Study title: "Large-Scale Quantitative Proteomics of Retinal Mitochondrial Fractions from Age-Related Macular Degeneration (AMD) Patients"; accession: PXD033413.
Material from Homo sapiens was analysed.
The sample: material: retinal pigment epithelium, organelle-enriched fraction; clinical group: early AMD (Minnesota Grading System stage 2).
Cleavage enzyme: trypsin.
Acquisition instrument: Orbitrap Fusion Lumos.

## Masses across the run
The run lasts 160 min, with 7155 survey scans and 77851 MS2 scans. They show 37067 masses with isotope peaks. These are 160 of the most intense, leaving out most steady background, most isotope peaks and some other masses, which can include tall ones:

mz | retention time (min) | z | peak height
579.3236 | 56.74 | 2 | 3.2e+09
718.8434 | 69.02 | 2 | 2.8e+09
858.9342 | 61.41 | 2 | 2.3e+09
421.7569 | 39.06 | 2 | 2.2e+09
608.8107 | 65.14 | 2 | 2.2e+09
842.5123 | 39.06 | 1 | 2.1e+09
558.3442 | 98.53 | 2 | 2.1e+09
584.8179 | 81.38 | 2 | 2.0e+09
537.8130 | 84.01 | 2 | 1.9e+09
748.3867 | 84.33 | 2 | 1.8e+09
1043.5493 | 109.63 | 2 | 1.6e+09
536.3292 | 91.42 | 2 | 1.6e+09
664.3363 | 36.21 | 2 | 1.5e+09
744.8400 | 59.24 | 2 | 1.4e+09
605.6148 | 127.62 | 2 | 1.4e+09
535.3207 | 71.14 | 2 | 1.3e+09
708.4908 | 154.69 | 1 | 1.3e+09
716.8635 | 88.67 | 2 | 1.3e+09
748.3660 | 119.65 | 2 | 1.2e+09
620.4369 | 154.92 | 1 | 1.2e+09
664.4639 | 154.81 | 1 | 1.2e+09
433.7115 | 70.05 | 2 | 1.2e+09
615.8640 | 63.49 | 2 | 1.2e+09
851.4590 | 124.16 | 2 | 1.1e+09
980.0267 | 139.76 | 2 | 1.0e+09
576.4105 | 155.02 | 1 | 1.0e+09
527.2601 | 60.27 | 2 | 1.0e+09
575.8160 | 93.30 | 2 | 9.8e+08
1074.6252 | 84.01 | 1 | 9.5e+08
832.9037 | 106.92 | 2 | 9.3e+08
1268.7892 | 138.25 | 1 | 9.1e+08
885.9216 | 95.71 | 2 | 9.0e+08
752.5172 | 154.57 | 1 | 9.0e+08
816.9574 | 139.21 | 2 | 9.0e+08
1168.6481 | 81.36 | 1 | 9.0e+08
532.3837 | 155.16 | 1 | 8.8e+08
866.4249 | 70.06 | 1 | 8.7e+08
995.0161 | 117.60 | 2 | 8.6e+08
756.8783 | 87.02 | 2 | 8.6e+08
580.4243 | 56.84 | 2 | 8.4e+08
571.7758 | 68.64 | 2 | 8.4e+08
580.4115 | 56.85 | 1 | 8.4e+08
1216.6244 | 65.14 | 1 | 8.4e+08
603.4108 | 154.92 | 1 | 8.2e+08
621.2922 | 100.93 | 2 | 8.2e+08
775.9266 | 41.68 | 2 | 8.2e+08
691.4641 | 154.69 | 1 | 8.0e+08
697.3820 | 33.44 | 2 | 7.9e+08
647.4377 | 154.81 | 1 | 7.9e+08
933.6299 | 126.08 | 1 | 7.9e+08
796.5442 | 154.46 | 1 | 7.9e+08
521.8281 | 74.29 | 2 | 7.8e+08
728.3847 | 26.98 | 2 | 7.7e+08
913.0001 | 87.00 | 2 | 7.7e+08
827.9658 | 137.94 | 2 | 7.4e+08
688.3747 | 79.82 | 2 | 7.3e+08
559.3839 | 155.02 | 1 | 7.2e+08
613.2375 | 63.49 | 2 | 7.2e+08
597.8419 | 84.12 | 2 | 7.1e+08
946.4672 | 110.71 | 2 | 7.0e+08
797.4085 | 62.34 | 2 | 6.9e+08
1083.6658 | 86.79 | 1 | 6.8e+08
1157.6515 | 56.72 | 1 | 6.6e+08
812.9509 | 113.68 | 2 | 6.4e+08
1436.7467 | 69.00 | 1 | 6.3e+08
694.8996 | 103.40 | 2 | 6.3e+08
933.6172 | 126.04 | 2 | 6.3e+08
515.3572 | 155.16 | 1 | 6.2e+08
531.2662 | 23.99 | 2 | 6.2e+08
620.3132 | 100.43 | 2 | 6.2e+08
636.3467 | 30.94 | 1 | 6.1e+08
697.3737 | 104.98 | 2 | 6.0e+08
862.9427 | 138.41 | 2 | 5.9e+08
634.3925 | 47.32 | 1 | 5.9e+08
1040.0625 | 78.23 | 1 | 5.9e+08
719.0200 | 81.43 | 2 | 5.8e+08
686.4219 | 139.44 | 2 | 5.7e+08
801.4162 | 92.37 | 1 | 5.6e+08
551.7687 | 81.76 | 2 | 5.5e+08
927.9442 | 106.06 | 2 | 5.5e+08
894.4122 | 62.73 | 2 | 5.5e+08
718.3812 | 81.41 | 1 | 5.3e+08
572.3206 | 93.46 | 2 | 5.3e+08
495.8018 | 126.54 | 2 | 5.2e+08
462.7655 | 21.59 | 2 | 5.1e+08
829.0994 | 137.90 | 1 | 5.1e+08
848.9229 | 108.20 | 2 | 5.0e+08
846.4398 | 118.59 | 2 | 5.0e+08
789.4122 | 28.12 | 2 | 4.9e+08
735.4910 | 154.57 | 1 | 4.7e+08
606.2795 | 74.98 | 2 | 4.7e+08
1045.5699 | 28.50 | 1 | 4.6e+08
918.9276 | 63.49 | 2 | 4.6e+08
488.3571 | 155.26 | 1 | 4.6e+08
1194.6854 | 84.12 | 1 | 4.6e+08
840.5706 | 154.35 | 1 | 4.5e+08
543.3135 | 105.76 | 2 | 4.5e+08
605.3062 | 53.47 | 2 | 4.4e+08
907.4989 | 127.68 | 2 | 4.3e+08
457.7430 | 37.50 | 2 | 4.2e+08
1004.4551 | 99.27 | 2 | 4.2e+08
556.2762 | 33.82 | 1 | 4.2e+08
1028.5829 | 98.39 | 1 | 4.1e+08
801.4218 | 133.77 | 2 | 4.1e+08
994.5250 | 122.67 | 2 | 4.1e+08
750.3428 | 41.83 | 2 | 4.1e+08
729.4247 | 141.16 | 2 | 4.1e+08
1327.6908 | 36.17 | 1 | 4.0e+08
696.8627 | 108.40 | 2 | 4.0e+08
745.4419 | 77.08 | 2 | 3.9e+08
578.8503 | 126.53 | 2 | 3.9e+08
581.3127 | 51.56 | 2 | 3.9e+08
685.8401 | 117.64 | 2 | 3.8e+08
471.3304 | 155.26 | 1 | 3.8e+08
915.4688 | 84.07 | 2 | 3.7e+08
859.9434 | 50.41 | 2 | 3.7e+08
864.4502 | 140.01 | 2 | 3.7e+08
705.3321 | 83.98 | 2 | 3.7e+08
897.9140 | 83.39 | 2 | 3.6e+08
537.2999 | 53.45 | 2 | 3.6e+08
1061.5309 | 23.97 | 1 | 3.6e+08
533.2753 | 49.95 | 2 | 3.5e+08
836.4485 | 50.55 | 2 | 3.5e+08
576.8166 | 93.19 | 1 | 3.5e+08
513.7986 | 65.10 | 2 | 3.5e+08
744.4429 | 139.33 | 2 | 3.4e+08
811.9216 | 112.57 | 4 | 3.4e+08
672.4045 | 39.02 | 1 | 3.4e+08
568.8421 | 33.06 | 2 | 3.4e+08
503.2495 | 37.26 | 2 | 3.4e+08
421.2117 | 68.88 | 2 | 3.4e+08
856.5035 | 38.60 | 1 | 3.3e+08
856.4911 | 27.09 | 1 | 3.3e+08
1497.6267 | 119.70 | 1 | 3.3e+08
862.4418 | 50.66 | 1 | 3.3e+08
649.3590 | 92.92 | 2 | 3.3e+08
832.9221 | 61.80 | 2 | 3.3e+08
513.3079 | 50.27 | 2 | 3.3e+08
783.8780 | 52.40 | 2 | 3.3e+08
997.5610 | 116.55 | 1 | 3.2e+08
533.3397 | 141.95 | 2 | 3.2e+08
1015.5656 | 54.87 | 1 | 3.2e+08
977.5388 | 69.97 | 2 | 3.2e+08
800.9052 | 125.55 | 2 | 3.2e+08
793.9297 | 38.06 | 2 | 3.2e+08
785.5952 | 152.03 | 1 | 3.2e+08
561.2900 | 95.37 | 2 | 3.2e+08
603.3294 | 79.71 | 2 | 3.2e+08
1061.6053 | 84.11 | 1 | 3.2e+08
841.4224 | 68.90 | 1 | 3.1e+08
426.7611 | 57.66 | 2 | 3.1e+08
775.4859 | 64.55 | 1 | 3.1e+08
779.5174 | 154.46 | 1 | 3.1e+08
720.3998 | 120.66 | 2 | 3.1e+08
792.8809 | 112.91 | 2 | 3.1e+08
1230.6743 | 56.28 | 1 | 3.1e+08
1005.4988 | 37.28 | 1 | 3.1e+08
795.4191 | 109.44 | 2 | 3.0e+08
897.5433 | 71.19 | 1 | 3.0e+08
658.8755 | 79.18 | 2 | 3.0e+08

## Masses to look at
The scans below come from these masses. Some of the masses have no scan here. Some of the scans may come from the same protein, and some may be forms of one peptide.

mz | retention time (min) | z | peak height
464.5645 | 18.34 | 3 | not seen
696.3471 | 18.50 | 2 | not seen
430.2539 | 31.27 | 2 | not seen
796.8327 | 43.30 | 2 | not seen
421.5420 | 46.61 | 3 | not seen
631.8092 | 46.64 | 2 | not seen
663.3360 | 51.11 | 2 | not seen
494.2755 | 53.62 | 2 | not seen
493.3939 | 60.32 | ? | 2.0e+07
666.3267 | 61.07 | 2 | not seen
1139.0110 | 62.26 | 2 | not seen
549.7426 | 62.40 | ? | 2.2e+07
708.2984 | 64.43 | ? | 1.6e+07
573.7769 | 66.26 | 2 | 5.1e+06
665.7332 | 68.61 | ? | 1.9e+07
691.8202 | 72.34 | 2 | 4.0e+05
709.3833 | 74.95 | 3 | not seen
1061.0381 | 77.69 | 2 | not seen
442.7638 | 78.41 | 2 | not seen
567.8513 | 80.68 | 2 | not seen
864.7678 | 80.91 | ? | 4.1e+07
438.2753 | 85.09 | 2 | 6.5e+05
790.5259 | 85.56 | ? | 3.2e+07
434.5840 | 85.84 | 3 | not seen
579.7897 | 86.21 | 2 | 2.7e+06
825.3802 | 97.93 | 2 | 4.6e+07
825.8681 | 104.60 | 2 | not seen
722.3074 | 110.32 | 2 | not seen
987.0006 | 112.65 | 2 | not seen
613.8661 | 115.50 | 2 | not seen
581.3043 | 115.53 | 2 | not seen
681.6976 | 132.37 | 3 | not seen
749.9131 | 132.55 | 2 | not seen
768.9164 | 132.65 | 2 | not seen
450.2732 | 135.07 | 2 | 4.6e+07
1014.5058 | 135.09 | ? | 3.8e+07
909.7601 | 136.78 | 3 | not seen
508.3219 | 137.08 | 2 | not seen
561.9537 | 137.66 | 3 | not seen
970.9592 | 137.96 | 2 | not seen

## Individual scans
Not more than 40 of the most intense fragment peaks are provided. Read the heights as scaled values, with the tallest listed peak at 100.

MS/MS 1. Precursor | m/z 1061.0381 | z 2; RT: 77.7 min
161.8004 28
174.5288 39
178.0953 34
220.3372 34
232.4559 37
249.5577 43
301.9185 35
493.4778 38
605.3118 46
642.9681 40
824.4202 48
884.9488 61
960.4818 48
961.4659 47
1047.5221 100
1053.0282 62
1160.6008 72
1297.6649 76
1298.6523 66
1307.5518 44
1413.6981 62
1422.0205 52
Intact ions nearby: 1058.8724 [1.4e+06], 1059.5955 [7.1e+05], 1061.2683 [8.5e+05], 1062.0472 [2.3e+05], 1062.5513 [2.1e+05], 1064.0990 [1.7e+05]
Assignments: 605.3118 y5; 960.4818 y8 +QQV; 1047.5221 y9 +S; 1160.6008 y10 +L; 1297.6649 y11 +H; 824.4202 b7; 961.4659 b8 +H
Putative peptide: (pyro)-QLIQDKDHLSQQVGMLER - 0.90

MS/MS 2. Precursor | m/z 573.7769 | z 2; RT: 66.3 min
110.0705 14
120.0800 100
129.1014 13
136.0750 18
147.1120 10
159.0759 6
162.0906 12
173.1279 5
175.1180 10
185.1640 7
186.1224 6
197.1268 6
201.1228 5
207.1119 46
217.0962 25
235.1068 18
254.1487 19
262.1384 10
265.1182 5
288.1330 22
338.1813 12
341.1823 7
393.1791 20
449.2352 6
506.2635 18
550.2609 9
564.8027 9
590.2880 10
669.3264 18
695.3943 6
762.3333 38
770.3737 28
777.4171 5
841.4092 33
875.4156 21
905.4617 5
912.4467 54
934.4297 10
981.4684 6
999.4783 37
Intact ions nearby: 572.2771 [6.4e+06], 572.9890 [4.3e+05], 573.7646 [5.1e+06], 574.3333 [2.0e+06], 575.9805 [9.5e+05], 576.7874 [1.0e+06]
Assignments: 147.1120 y1 +K; 262.1384 y2 +D; 393.1791 y3 +M; 506.2635 y4 +L; 669.3264 y5 +Y; 770.3737 y6 +T; 841.4092 y7 +A; 912.4467 y8 +A; 999.4783 y9 +S; 235.1068 b2 +FS; 129.1014 y1-H2O; 981.4684 y9-H2O; 217.0962 b2-H2O; 288.1330 b3-H2O; 207.1119 a2; 159.0759 internal SA; 265.1182 internal TY; 449.2352 internal ATYL; 120.0800 F immonium; 136.0750 Y immonium
Putative peptide: FSAATYLMDK - 0.99

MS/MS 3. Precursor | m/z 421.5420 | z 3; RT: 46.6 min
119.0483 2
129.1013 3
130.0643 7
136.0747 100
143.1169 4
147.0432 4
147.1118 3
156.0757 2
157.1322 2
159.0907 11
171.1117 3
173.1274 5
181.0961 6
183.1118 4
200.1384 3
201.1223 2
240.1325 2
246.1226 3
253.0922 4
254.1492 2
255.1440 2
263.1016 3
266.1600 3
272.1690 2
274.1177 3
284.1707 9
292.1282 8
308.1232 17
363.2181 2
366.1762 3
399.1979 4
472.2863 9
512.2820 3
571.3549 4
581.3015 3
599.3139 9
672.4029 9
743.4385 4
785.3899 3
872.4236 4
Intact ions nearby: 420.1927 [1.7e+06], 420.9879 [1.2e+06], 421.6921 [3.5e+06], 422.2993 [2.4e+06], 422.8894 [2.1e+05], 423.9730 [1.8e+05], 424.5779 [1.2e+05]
Assignments: 147.1118 y1 +K; 284.1707 y2 +H; 399.1979 y3 +D; 512.2820 y4 +L; 599.3139 y5 +S; 785.3899 y6 +W; 872.4236 y7 +S; 292.1282 b2 +YQ; 129.1013 y1-H2O; 266.1600 y2-H2O; 581.3015 y5-H2O; 274.1177 b2-H2O; 173.1274 internal SL-CO; 183.1118 internal SL-H2O; 201.1223 internal SL; 253.0922 internal DH; 366.1762 internal LDH; 136.0747 Y immonium; 159.0907 W immonium
Putative peptide: YQVSWSLDHK - 0.99

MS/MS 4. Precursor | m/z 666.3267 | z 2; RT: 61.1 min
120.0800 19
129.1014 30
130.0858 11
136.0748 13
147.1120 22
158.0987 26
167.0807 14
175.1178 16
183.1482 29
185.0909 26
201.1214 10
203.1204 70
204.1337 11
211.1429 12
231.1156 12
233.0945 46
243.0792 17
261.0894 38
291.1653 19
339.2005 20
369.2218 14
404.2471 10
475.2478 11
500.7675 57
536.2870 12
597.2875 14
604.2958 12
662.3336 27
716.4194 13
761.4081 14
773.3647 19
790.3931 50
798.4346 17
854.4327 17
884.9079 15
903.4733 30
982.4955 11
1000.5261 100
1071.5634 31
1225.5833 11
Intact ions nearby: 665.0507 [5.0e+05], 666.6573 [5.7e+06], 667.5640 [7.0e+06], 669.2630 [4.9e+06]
Assignments: 147.1120 y1 +K; 204.1337 y2 +G; 291.1653 y3 +S; 404.2471 y4 +L; 662.3336 y6 +EE; 790.3931 y7 +Q; 903.4733 y8 +L; 1000.5261 y9 +P; 500.7675 y9++; 1071.5634 y10 +A; 536.2870 y10++; 261.0894 b2 +EM; 129.1014 y1-H2O; 130.0858 y1-NH3; 773.3647 y7-NH3; 243.0792 b2-H2O; 233.0945 a2; 183.1482 internal PL-CO; 201.1214 internal LS; 211.1429 internal PL; 339.2005 internal PLQ; 597.2875 internal PLQEE
Putative peptide: EMAPLQEELSGK - 0.99

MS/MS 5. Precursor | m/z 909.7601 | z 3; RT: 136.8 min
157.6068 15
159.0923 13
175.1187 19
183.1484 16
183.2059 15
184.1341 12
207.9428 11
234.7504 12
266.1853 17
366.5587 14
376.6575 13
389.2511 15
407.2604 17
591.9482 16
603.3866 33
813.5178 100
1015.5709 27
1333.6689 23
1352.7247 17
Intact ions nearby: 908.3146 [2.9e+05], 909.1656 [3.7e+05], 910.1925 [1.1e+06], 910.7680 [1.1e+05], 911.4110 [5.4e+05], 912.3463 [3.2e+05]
Assignments: 175.1187 y1 +R; 389.2511 y3 +TI; 603.3866 y5 +LT; 813.5178 y7 +PI; 407.2604 y7++; 1015.5709 y9 +SD
Putative peptide: (pyro)-QSFPPVC(cam)THNMLDDSSDPILTTIR - 0.60

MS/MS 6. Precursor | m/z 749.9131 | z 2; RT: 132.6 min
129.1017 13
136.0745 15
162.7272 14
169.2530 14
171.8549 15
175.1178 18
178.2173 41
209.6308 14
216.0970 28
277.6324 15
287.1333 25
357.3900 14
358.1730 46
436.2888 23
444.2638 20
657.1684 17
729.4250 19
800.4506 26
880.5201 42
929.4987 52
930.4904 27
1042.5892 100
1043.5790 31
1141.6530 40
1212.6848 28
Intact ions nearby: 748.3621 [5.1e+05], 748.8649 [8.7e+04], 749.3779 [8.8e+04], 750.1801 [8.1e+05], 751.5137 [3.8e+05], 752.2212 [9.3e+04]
Assignments: 175.1178 y1 +R; 729.4250 y6; 800.4506 y7 +A; 929.4987 y8 +E; 1042.5892 y9 +L; 1141.6530 y10 +V; 1212.6848 y11 +A; 216.0970 b2 +NT; 287.1333 b3 +A; 358.1730 b4 +A
Putative peptide: NTAAVLEAAQELLR - 0.99

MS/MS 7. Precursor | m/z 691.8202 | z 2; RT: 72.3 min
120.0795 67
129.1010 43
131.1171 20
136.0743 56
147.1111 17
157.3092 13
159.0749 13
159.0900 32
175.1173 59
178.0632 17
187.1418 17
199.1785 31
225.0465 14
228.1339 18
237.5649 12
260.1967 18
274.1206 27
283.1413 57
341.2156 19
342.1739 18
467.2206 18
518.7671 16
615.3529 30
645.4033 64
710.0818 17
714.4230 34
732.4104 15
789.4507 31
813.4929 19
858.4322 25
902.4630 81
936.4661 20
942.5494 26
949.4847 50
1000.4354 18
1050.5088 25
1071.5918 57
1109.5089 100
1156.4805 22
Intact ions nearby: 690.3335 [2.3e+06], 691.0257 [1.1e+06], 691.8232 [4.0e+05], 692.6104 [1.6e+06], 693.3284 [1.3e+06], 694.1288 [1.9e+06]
Assignments: 175.1173 y1 +R; 645.4033 y5; 789.4507 y7 +GS; 949.4847 y8 +C(cam); 1109.5089 y9 +C(cam); 274.1206 b2 +LC(cam); 714.4230 y6-H2O; 120.0795 F immonium
Putative peptide: LC(cam)C(cam)C(cam)GSPLFLR - 0.99

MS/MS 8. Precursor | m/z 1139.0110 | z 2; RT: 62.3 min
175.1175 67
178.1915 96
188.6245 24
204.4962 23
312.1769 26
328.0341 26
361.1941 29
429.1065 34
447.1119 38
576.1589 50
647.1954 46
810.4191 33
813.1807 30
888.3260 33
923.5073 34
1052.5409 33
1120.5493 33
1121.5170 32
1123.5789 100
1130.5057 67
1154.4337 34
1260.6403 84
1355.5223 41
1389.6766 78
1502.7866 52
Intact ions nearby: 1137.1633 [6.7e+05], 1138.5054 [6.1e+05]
Assignments: 175.1175 y1 +R; 312.1769 y2 +H; 810.4191 y6; 923.5073 y7 +L; 1052.5409 y8 +E; 1123.5789 y9 +A; 1260.6403 y10 +H; 1389.6766 y11 +E; 447.1119 b4; 576.1589 b5 +E; 647.1954 b6 +A; 888.3260 b8 +QL; 1154.4337 b10 +EH; 429.1065 b4-H2O; 1130.5057 precursor-NH3++
Putative peptide: C(pyrocam)SSEEAQLEHAELQEQLHR - 0.70

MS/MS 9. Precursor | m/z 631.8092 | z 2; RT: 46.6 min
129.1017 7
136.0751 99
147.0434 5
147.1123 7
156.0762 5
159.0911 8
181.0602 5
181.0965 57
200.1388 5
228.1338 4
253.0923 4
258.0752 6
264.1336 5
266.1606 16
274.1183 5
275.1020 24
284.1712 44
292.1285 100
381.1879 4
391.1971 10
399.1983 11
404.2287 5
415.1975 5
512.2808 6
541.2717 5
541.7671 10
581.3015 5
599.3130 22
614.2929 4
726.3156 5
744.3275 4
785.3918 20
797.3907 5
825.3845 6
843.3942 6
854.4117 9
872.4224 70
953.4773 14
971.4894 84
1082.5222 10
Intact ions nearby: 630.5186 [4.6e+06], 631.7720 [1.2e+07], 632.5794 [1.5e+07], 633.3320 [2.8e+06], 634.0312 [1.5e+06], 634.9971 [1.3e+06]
The same neutral mass as scan 3, at another charge and at about the same time. Recurring here: that scan's b2, y1, y2, y3, y4, y5, y6 and y7.
Assignments: 147.1123 y1 +K; 284.1712 y2 +H; 399.1983 y3 +D; 512.2808 y4 +L; 599.3130 y5 +S; 785.3918 y6 +W; 872.4224 y7 +S; 971.4894 y8 +V; 292.1285 b2 +YQ; 391.1971 b3 +V; 129.1017 y1-H2O; 266.1606 y2-H2O; 381.1879 y3-H2O; 581.3015 y5-H2O; 854.4117 y7-H2O; 953.4773 y8-H2O; 1082.5222 y9-NH3; 541.2717 y9-H2O++; 541.7671 y9-NH3++; 274.1183 b2-H2O; 275.1020 b2-NH3; 264.1336 a2; 200.1388 internal QV-CO; 228.1338 internal QV; 253.0923 internal DH; 136.0751 Y immonium; 159.0911 W immonium
Putative peptide: YQVSWSLDHK - 0.99

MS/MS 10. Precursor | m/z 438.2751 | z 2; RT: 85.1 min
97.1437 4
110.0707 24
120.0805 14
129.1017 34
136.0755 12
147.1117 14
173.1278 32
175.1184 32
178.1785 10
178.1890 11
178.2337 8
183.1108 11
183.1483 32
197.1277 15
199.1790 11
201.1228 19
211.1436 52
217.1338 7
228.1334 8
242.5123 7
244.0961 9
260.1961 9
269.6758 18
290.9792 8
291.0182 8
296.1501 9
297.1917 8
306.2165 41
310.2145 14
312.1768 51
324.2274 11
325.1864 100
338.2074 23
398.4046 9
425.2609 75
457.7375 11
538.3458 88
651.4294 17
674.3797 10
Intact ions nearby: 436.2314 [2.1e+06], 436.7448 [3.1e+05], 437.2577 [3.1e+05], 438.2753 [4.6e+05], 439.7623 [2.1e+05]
Assignments: 175.1184 y1 +R; 312.1768 y2 +H; 425.2609 y3 +L; 538.3458 y4 +L; 269.6758 y4++; 651.4294 y5 +I; 338.2074 b3 +(pyro)-QLI; 197.1277 a2; 310.2145 a3; 110.0707 H immonium
Putative peptide: (pyro)-QLILLHR - 0.99

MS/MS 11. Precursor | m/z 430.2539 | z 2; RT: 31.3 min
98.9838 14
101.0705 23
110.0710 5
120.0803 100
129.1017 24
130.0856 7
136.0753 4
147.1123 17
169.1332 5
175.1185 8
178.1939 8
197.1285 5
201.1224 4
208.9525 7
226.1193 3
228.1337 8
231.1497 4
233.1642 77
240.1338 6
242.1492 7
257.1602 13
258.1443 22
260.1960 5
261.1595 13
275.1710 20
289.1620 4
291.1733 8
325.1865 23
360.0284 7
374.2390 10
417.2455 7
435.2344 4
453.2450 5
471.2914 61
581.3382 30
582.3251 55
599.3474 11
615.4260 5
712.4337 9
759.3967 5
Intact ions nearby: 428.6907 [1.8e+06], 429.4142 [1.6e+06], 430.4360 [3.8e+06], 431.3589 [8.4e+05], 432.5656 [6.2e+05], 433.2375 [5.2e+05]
Assignments: 147.1123 y1 +K; 275.1710 y2 +Q; 374.2390 y3 +V; 471.2914 y4 +P; 599.3474 y5 +Q; 712.4337 y6 +L; 261.1595 b2 +FL; 129.1017 y1-H2O; 130.0856 y1-NH3; 257.1602 y2-H2O; 258.1443 y2-NH3; 582.3251 y5-NH3; 233.1642 a2; 169.1332 internal PV-CO; 197.1285 internal PV; 226.1193 internal QP; 228.1337 internal VQ; 242.1492 internal LQ; 325.1865 internal QPV; 453.2450 internal QPVQ; 101.0705 Q immonium; 120.0803 F immonium
Putative peptide: FLQPVQK - 0.99

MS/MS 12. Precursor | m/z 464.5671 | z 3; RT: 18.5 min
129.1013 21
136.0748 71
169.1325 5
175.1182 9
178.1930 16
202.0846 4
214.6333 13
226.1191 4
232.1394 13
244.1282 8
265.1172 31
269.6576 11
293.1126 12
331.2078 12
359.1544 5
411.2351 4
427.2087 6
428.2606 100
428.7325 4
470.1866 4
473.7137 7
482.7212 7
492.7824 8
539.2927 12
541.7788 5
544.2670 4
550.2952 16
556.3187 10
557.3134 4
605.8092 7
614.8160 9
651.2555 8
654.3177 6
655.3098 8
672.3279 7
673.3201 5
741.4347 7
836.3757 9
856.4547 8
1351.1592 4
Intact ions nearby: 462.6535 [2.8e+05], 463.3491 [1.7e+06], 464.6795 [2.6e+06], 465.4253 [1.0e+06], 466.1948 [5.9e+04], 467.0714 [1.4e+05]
Assignments: 175.1182 y1 +R; 232.1394 y2 +G; 331.2078 y3 +V; 428.2606 y4 +P; 214.6333 y4++; 556.3187 y5 +Q; 741.4347 y7 +GK; 856.4547 y8 +D; 428.7325 y8++; 492.7824 y9++ +K; 550.2952 y10++ +D; 614.8160 y11++ +E; 293.1126 b2 +YE; 651.2555 b5 +DKD; 836.3757 b7 +GK; 482.7212 b8++ +Q; 411.2351 y4-NH3; 539.2927 y5-NH3; 541.7788 y10-NH3++; 605.8092 y11-H2O++; 473.7137 b8-H2O++; 265.1172 a2; 226.1191 internal QP; 244.1282 internal DK; 359.1544 internal DKD; 136.0748 Y immonium
Putative peptide: YEDKDGKQPVGR - 0.99

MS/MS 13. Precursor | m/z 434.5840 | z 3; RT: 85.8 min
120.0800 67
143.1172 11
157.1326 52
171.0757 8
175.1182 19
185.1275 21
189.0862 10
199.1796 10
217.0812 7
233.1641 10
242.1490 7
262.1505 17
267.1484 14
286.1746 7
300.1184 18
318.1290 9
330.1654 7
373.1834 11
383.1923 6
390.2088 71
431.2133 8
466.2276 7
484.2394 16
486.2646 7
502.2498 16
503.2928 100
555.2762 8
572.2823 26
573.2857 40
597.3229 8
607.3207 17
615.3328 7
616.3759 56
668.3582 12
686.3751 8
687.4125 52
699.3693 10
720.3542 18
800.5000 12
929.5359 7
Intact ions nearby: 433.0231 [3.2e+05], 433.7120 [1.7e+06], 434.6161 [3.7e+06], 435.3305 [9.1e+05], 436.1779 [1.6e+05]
Assignments: 175.1182 y1 +R; 262.1505 y2 +S; 390.2088 y3 +Q; 503.2928 y4 +L; 616.3759 y5 +L; 687.4125 y6 +A; 800.5000 y7 +I; 929.5359 y8 +E; 185.1275 b2 +AL; 286.1746 b3 +T; 502.2498 b5 +SE; 615.3328 b6 +I; 686.3751 b7 +A; 373.1834 y3-NH3; 486.2646 y4-NH3; 484.2394 b5-H2O; 597.3229 b6-H2O; 668.3582 b7-H2O; 157.1326 a2; 171.0757 internal TS-H2O; 189.0862 internal TS; 217.0812 internal SE; 242.1490 internal LQ; 300.1184 internal TSE-H2O; 318.1290 internal TSE; 330.1654 internal SEI; 431.2133 internal LTSE
Putative peptide: ALTSEIALLQSR - 0.99

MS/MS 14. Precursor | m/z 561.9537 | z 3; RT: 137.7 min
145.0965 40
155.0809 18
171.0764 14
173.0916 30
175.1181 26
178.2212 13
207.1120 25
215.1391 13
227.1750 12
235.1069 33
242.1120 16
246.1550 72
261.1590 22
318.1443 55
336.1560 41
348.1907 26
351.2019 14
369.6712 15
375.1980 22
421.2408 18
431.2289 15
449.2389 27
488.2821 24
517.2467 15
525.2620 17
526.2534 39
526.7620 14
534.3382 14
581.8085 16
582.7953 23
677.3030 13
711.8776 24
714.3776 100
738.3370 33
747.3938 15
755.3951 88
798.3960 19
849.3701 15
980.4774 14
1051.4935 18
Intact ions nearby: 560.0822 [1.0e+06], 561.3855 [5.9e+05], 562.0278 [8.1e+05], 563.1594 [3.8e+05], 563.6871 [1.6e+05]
Assignments: 175.1181 y1 +R; 246.1550 y2 +A; 375.1980 y3 +E; 488.2821 y4 +L; 738.3370 y6 +PE(al); 369.6712 y6++; 1051.4935 y9 +ALE; 526.2534 y9++; 582.7953 y10++ +L; 173.0916 b2 +AT; 849.3701 y7-H2O; 517.2467 y9-H2O++; 798.3960 y14-NH3++; 155.0809 b2-H2O; 242.1120 b3-H2O; 145.0965 a2; 207.1120 internal SF-CO; 227.1750 internal LL; 235.1069 internal SF; 261.1590 internal FL; 318.1443 internal TSF-H2O; 336.1560 internal TSF; 348.1907 internal SFL; 449.2389 internal TSFL
Putative peptide: ATSFLLALEPELEAR, carrying an aluminium ion in place of three protons (+23.958 Da) at an undetermined site - 0.90

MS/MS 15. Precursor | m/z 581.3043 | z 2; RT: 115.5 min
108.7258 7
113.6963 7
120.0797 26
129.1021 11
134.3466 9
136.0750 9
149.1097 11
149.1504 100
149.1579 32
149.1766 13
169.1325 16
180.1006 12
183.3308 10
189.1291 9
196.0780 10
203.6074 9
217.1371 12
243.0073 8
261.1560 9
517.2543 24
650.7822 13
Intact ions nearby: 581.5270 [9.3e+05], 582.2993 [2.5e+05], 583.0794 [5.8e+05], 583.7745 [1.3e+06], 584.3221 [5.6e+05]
Assignments: nothing assigned
Putative peptide: no reliable match

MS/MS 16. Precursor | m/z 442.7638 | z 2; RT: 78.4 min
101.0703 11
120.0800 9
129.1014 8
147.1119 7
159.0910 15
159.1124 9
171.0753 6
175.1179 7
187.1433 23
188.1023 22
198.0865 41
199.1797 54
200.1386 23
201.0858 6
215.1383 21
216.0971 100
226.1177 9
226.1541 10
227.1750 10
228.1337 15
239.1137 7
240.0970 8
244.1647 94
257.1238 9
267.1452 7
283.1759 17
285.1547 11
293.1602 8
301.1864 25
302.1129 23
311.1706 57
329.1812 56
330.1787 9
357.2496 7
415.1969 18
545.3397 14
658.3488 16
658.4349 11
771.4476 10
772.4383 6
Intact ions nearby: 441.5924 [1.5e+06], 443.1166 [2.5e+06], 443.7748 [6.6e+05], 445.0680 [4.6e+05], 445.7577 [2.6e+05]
Assignments: 147.1119 y1 +K; 244.1647 y2 +P; 357.2496 y3 +I; 658.3488 y5 +DW; 771.4476 y6 +I; 227.1750 b2 +II; 129.1014 y1-H2O; 226.1541 y2-H2O; 199.1797 a2; 415.1969 internal IDW; 159.0910 W immonium
Putative peptide: IIDWIPK - 0.98

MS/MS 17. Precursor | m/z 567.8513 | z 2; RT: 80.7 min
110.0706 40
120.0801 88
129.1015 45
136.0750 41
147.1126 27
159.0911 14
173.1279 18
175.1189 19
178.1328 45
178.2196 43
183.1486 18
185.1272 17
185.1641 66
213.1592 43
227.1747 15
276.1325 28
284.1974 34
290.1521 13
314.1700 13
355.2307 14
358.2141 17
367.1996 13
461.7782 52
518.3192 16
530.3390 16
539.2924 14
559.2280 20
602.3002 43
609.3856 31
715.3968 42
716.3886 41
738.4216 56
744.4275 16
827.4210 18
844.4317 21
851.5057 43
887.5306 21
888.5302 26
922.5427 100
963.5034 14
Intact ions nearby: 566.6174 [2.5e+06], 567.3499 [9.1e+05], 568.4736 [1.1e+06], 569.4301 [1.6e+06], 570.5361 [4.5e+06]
Assignments: 175.1189 y1 +R; 609.3856 y5; 738.4216 y6 +E; 851.5057 y7 +L; 922.5427 y8 +A; 461.7782 y8++; 518.3192 y9++ +L; 213.1592 b2 +VL; 284.1974 b3 +A; 185.1641 a2; 314.1700 internal ALE; 110.0706 H immonium
Putative peptide: VLALEHLLAR - 0.99

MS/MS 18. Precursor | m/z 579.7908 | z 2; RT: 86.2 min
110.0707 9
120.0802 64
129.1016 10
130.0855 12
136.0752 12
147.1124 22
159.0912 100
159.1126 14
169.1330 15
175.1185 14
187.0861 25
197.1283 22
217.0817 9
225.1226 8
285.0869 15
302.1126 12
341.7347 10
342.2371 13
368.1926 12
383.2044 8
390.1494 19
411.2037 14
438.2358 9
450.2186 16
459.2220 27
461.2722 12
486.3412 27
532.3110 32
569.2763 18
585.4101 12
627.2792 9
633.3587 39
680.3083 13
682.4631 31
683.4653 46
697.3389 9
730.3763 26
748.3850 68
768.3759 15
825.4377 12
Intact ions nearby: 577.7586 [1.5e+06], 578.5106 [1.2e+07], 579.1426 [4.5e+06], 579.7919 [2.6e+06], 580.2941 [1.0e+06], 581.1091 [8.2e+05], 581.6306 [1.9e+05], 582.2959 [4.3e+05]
Assignments: 147.1124 y1 +K; 461.2722 y4 +NTV; 532.3110 y5 +A; 633.3587 y6 +T; 748.3850 y7 +D; 225.1226 b2 +(pyro)-QL; 411.2037 b3 +W; 627.2792 b5 +DT; 129.1016 y1-H2O; 130.0855 y1-NH3; 730.3763 y7-H2O; 459.2220 y8-NH3++; 680.3083 b6-H2O; 197.1283 a2; 383.2044 a3; 217.0817 internal DT; 302.1126 internal WD; 159.0912 W immonium
Putative peptide: (pyro)-QLWDTANTVK - 0.99

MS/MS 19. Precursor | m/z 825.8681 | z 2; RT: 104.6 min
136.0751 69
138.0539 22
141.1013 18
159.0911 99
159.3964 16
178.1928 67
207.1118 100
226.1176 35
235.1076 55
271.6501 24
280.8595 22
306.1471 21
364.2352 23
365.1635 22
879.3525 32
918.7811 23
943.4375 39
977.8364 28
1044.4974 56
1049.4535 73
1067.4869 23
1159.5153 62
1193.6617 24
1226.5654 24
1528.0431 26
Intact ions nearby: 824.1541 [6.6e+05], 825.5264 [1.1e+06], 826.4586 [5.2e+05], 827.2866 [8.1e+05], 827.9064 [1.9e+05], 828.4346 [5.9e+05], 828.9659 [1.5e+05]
Assignments: 943.4375 y7; 1044.4974 y8 +T; 1159.5153 y9 +D; 235.1076 b2 +AY; 306.1471 b3 +A; 207.1118 a2; 136.0751 Y immonium; 159.0911 W immonium
Putative peptide: AYAWDTN(deam)EEYLFK - 0.75

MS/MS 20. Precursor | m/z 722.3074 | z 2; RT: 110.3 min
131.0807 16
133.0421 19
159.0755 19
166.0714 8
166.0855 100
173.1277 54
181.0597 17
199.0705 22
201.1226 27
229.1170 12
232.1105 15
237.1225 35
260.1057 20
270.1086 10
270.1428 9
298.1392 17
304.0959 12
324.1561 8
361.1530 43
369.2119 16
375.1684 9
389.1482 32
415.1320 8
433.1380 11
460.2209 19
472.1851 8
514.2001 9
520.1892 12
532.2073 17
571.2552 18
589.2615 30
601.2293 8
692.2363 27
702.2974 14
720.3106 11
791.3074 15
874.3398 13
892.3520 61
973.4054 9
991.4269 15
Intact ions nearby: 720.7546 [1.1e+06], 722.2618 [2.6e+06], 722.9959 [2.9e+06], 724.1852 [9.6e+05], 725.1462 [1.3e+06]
Assignments: 166.0855 y1 +F; 237.1225 y2 +A; 324.1561 y3 +S; 201.1226 b2 +TV; 361.1530 b3 +C(cam); 460.2209 b4 +V; 589.2615 b5 +E; 892.3520 b8 +MGD; 991.4269 b9 +V; 571.2552 b5-H2O; 702.2974 b6-H2O; 874.3398 b8-H2O; 973.4054 b9-H2O; 173.1277 a2; 131.0807 internal SA-CO; 159.0755 internal SA; 229.1170 internal VE; 232.1105 internal VC(cam)-CO; 260.1057 internal VC(cam); 304.0959 internal MGD; 389.1482 internal C(cam)VE; 433.1380 internal EMGD; 520.1892 internal C(cam)VEM; 133.0421 C(cam) immonium
Putative peptide: TVC(cam)VEMGDVESAF - 0.99

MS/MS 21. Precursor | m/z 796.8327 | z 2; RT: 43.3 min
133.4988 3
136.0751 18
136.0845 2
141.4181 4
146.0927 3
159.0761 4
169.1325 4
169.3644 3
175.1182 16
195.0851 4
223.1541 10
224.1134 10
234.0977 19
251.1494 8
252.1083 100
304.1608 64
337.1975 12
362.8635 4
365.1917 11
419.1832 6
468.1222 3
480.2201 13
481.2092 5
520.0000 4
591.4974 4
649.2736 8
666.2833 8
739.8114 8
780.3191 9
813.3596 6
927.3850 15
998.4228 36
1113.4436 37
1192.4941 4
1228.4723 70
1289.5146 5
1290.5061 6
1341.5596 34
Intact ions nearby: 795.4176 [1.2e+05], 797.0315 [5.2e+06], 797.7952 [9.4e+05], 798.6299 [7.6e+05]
Assignments: 175.1182 y1 +R; 304.1608 y2 +E; 419.1832 y3 +D; 649.2736 y5 +TE; 780.3191 y6 +M; 927.3850 y7 +F; 998.4228 y8 +A; 1113.4436 y9 +D; 1228.4723 y10 +N(deam); 1341.5596 y11 +I; 739.8114 y12++ +H; 252.1083 b3 +GGH; 365.1917 b4 +I; 480.2201 b5 +N(deam); 666.2833 b7 +DA; 1289.5146 b12; 234.0977 b3-H2O; 224.1134 a3; 337.1975 a4; 195.0851 internal GH; 223.1541 internal HI-CO; 251.1494 internal HI
Putative peptide: GGHIN(deam)DAFMTEDER - 0.99

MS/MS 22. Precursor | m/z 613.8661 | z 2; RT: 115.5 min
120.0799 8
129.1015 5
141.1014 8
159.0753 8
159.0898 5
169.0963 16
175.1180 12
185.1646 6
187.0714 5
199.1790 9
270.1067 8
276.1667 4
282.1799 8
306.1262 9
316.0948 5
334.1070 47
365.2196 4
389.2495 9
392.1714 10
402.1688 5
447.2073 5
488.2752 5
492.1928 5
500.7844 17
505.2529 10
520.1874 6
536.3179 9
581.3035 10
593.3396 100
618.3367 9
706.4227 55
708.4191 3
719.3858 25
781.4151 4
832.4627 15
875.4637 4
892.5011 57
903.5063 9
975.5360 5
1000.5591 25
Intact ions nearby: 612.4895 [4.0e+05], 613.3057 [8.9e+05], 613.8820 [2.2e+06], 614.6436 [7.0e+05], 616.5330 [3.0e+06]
Assignments: 175.1180 y1 +R; 392.1714 y3 +GC(cam); 505.2529 y4 +L; 618.3367 y5 +I; 719.3858 y6 +T; 832.4627 y7 +I; 903.5063 y8 +A; 1000.5591 y9 +P; 500.7844 y9++; 199.1790 a2; 282.1799 internal LPA
Putative peptide: LLPAITILGC(cam)R - 0.99

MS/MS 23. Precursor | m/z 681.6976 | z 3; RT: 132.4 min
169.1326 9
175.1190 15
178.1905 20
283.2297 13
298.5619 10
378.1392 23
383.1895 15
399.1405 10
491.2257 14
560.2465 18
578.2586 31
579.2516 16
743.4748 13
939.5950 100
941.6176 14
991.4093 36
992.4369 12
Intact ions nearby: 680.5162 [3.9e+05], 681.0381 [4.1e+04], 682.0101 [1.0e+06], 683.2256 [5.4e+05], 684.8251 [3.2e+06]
Assignments: 175.1190 y1 +R; 743.4748 y6; 939.5950 y8 +PV; 378.1392 b3 +(pyro)-QHE; 491.2257 b4 +L; 578.2586 b5 +S; 991.4093 b9; 560.2465 b5-H2O
Putative peptide: (pyro)-QHELSPDSNLPVQLLTIR - 0.90

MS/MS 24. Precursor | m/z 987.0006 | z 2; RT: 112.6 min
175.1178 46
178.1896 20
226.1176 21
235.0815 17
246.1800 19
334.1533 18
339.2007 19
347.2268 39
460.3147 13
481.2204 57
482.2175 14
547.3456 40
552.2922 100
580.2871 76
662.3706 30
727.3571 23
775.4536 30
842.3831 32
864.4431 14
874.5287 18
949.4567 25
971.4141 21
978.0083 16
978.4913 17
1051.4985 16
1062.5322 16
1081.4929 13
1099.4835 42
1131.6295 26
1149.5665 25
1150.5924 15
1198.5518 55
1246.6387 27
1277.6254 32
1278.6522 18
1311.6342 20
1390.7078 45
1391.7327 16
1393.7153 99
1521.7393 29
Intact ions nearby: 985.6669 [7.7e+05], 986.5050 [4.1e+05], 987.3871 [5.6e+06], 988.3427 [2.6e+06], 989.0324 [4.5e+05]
Assignments: 246.1800 y2 +VK; 347.2268 y3 +T; 460.3147 y4 +L; 547.3456 y5 +S; 662.3706 y6 +D; 775.4536 y7 +I; 874.5287 y8 +V; 1131.6295 y10 +EQ; 1246.6387 y11 +D; 1393.7153 y12 +F; 481.2204 b4; 580.2871 b5 +V; 727.3571 b6 +F; 842.3831 b7 +D; 971.4141 b8 +E; 1099.4835 b9 +Q; 1198.5518 b10 +V; 1311.6342 b11 +I; 552.2922 a5; 978.0083 precursor-H2O++; 978.4913 precursor-NH3++; 235.0815 internal D(-h2o)H; 334.1533 internal VD(-h2o)H
Putative peptide: FVD(-h2o)HVFDEQVIDSLTVK - 0.85

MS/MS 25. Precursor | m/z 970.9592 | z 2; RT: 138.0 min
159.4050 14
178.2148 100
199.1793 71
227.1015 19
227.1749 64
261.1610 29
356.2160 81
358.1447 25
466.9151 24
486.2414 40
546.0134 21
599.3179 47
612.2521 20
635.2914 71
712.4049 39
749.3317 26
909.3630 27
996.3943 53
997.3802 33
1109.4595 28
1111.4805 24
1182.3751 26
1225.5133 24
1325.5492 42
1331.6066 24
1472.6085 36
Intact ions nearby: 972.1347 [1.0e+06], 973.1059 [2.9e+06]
Assignments: 635.2914 y5; 749.3317 y6 +N; 909.3630 y7 +C(cam); 996.3943 y8 +S; 1109.4595 y9 +L; 1325.5492 y11 +TD; 1472.6085 y12 +F; 227.1749 b2 +LL; 356.2160 b3 +E; 199.1793 a2; 227.1015 internal PE; 261.1610 internal LF; 358.1447 internal PEM
Putative peptide: LLELFTDLSC(cam)NPEMMK - 0.99

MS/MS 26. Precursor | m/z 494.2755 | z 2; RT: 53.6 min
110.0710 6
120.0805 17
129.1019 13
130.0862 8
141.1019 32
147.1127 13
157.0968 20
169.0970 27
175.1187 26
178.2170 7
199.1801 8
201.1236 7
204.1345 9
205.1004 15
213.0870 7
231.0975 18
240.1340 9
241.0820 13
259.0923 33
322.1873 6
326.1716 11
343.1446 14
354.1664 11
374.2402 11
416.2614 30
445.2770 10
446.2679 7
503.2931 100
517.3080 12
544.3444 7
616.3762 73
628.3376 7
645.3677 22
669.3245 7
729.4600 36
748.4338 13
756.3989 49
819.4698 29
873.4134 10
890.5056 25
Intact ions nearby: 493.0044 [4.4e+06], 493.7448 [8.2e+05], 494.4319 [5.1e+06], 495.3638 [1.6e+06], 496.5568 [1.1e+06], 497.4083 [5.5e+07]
Assignments: 175.1187 y1 +R; 416.2614 y4 +GAL; 503.2931 y5 +S; 616.3762 y6 +L; 729.4600 y7 +I; 259.0923 b2 +EE; 241.0820 b2-H2O; 354.1664 b3-H2O; 231.0975 a2; 201.1236 internal LS
Putative peptide: EEILSGALR - 0.98

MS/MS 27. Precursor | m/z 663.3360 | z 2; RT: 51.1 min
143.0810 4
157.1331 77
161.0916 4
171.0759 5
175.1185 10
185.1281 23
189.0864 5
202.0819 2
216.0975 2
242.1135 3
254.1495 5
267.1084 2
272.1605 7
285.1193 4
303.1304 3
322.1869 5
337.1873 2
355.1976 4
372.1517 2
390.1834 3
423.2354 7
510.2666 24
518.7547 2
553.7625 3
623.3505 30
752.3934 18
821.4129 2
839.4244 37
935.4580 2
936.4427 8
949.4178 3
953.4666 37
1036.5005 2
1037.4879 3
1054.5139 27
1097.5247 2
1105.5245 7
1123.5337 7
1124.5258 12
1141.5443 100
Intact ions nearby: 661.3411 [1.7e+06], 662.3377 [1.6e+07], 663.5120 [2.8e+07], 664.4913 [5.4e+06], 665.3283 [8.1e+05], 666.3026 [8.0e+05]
Assignments: 175.1185 y1 +R; 322.1869 y2 +F; 423.2354 y3 +T; 510.2666 y4 +S; 623.3505 y5 +L; 752.3934 y6 +E; 839.4244 y7 +S; 953.4666 y8 +N; 1054.5139 y9 +T; 1141.5443 y10 +S; 185.1281 b2 +AI; 272.1605 b3 +S; 821.4129 y7-H2O; 935.4580 y8-H2O; 936.4427 y8-NH3; 1036.5005 y9-H2O; 1037.4879 y9-NH3; 518.7547 y9-H2O++; 1123.5337 y10-H2O; 1124.5258 y10-NH3; 254.1495 b3-H2O; 355.1976 b4-H2O; 157.1331 a2; 161.0916 internal ST-CO; 171.0759 internal ST-H2O; 189.0864 internal ST; 202.0819 internal NS; 216.0975 internal TN; 285.1193 internal STN-H2O; 303.1304 internal STN
Putative peptide: AISTNSELSTFR - 0.99

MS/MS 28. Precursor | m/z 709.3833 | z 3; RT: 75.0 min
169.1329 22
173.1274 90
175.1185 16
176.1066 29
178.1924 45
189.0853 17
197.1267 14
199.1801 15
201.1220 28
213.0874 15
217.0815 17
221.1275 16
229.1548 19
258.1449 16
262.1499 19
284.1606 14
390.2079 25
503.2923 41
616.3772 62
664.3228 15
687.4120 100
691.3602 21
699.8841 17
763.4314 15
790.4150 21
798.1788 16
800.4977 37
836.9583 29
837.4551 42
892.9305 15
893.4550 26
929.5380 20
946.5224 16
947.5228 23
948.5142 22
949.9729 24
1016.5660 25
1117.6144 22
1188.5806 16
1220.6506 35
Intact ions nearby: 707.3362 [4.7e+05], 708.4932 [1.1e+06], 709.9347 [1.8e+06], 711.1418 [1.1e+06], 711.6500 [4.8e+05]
Compared with scan 13, the neutral mass is about 824.40 Da heavier. The peaks in common include that scan's y1, y2, y3, y4, y5, y6, y7 and y8.
Assignments: 175.1185 y1 +R; 262.1499 y2 +S; 390.2079 y3 +Q; 503.2923 y4 +L; 616.3772 y5 +L; 687.4120 y6 +A; 800.4977 y7 +I; 929.5380 y8 +E; 1016.5660 y9 +S; 1117.6144 y10 +T; 201.1220 b2 +SL; 173.1274 a2; 189.0853 internal TS; 217.0815 internal SE
Putative peptide: SLETEHKALTSEIALLQSR - 0.99

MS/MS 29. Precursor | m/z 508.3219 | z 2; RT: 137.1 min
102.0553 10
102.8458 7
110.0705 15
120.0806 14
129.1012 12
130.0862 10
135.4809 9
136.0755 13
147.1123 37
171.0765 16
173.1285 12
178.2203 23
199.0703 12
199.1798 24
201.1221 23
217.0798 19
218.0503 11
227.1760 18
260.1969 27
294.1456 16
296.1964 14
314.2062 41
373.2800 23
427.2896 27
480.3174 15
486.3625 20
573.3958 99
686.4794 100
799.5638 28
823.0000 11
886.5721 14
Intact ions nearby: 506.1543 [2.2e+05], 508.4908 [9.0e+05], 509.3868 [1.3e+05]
Assignments: 147.1123 y1 +K; 260.1969 y2 +I; 373.2800 y3 +L; 486.3625 y4 +L; 573.3958 y5 +S; 686.4794 y6 +L; 799.5638 y7 +I; 217.0798 b2 +ES; 129.1012 y1-H2O; 130.0862 y1-NH3; 199.0703 b2-H2O; 102.0553 a1; 173.1285 internal SI-CO; 199.1798 internal IL-CO; 201.1221 internal SI; 227.1760 internal IL; 296.1964 internal SIL-H2O; 314.2062 internal SIL; 427.2896 internal ILSL
Putative peptide: ESILSLLIK - 0.99

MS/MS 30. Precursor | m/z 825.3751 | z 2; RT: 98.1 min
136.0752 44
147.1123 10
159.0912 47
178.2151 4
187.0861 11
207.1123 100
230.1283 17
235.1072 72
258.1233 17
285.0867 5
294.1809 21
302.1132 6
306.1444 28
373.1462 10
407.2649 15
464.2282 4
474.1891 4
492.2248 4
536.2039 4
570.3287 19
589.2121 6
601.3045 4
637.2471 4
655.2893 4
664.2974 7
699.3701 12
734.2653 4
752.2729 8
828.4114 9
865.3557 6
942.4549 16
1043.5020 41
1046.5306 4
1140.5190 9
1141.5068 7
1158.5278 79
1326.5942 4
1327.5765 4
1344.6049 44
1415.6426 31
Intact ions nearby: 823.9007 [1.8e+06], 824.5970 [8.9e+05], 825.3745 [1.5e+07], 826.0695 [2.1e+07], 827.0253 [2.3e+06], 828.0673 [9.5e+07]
Assignments: 147.1123 y1 +K; 294.1809 y2 +F; 407.2649 y3 +L; 570.3287 y4 +Y; 699.3701 y5 +E; 828.4114 y6 +E; 942.4549 y7 +N; 1043.5020 y8 +T; 1158.5278 y9 +D; 1344.6049 y10 +W; 1415.6426 y11 +A; 235.1072 b2 +AY; 306.1444 b3 +A; 492.2248 b4 +W; 1140.5190 y9-H2O; 1141.5068 y9-NH3; 1326.5942 y10-H2O; 1327.5765 y10-NH3; 664.2974 y10-NH3++; 207.1123 a2; 464.2282 a4; 230.1283 internal AW-CO; 258.1233 internal AW; 302.1132 internal WD; 136.0752 Y immonium; 159.0912 W immonium
Putative peptide: AYAWDTNEEYLFK - 0.99

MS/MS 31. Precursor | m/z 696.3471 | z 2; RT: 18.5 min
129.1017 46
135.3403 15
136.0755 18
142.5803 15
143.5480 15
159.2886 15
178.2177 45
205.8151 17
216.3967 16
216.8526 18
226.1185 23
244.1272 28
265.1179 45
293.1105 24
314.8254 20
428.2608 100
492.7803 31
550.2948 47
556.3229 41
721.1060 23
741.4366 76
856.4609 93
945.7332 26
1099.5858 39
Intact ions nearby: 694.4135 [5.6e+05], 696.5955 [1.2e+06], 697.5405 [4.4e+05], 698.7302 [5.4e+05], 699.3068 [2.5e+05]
Same neutral mass as scan 12, in a different charge state and at about the same time. Recurring here: scan 12's b2, y4, y5, y7, y8, y9++ and y10++.
Assignments: 428.2608 y4; 556.3229 y5 +Q; 741.4366 y7 +GK; 856.4609 y8 +D; 492.7803 y9++ +K; 1099.5858 y10 +D; 550.2948 y10++; 293.1105 b2 +YE; 265.1179 a2; 226.1185 internal QP; 244.1272 internal DK; 136.0755 Y immonium
Putative peptide: YEDKDGKQPVGR - 0.99

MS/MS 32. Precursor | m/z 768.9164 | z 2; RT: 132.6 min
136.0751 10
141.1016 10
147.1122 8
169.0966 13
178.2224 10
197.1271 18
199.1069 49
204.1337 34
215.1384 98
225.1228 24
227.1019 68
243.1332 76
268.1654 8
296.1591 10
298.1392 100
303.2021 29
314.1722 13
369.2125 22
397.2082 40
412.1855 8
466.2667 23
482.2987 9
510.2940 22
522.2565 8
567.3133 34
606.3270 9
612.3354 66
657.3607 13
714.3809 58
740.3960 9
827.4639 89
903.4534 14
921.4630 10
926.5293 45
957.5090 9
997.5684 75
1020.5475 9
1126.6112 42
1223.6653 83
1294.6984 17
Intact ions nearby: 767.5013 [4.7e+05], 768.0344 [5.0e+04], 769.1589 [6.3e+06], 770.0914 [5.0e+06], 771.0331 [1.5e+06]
Assignments: 147.1122 y1 +K; 204.1337 y2 +G; 303.2021 y3 +V; 466.2667 y4 +Y; 567.3133 y5 +T; 714.3809 y6 +F; 827.4639 y7 +L; 926.5293 y8 +V; 997.5684 y9 +A; 1126.6112 y10 +E; 1223.6653 y11 +P; 612.3354 y11++; 1294.6984 y12 +A; 243.1332 b2 +EL; 314.1722 b3 +A; 225.1228 b2-H2O; 296.1591 b3-H2O; 522.2565 b5-H2O; 215.1384 a2; 141.1016 internal AP-CO; 169.0966 internal AP; 199.1069 internal PE-CO; 227.1019 internal PE; 298.1392 internal APE; 397.2082 internal PEAV; 412.1855 internal FTY; 510.2940 internal PEAVL; 657.3607 internal PEAVLF; 136.0751 Y immonium
Putative peptide: ELAPEAVLFTYVGK - 0.99

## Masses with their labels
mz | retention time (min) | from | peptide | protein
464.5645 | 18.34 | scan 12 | YEDKDGKQPVGR | AKR7A2 (or a close relative)
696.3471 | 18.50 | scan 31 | YEDKDGKQPVGR | AKR7A2 (or a close relative)
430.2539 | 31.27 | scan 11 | FLQPVQK | SEC23A
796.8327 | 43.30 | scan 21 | GGHIN(deam)DAFMTEDER | CLTRN
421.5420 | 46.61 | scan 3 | YQVSWSLDHK | SSR4
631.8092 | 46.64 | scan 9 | YQVSWSLDHK | SSR4
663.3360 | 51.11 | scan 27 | AISTNSELSTFR | COLEC12
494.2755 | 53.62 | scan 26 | EEILSGALR | RAB3GAP2
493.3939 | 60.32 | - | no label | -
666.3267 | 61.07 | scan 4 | EMAPLQEELSGK | FYCO1
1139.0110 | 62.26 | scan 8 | C(pyrocam)SSEEAQLEHAELQEQLHR (uncertain) | FYCO1, if the peptide is right
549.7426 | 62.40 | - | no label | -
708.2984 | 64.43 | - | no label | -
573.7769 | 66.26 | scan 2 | FSAATYLMDK | RAB3GAP2
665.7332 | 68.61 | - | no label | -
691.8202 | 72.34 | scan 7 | LC(cam)C(cam)C(cam)GSPLFLR | ABCA7
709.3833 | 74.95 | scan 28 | SLETEHKALTSEIALLQSR | RPN1
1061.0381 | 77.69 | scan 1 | (pyro)-QLIQDKDHLSQQVGMLER | FYCO1
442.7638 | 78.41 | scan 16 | IIDWIPK | NAV3 (or a close relative)
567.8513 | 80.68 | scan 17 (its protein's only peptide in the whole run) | VLALEHLLAR | OCA2 (rests on one peptide)
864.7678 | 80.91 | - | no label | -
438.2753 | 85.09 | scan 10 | (pyro)-QLILLHR | PNPLA7
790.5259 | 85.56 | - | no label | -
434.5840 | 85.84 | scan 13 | ALTSEIALLQSR | RPN1
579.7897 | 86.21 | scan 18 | (pyro)-QLWDTANTVK | GYS1
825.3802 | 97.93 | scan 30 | AYAWDTNEEYLFK | CLTRN
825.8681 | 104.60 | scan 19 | AYAWDTN(deam)EEYLFK (uncertain) | CLTRN, if the peptide is right
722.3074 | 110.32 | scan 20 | TVC(cam)VEMGDVESAF | ALDH9A1
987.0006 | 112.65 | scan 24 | FVD(-h2o)HVFDEQVIDSLTVK | RPN1
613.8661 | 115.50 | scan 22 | LLPAITILGC(cam)R | GMPPA
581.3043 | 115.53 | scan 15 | no label | -
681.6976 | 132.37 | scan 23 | (pyro)-QHELSPDSNLPVQLLTIR | TMEM129
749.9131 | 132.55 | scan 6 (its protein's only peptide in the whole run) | NTAAVLEAAQELLR | AFG2B (rests on one peptide)
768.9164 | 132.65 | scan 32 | ELAPEAVLFTYVGK | FAAH
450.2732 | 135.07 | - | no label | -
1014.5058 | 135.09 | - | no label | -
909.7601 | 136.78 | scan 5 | (pyro)-QSFPPVC(cam)THNMLDDSSDPILTTIR (uncertain) | GYS1, if the peptide is right
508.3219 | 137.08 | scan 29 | ESILSLLIK | UBR3
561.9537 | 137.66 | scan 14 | ATSFLLALEPELEAR plus an aluminium ion in place of three protons (+23.958 Da), site not determined | RPN1
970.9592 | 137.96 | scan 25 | LLELFTDLSC(cam)NPEMMK | BROX

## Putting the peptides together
- Scans 1 and 4: 2 peptides of FYVE and coiled-coil domain-containing protein 1 (FYCO1, Q9BQS8). These scans cover residues 451-462 and 538-555 of its 1478 residues. Scan 8 may belong here too.
- Scans 2 and 26: 2 peptides of Rab3 GTPase-activating protein non-catalytic subunit (RAB3GAP2, Q9H2M9). These scans cover residues 27-35 and 1066-1075 of its 1393 residues.
- Scans 13, 14, 24 and 28: 4 peptides of Dolichyl-diphosphooligosaccharide--protein glycosyltransferase subunit 1 (RPN1, P04843). These scans cover residues 66-80, 355-371 and 518-536 of its 607 residues.
- Scans 21 and 30: 2 peptides of Collectrin (CLTRN, Q9HBJ8). These scans cover residues 39-51 and 205-218 of its 222 residues. Scan 19 may belong here too.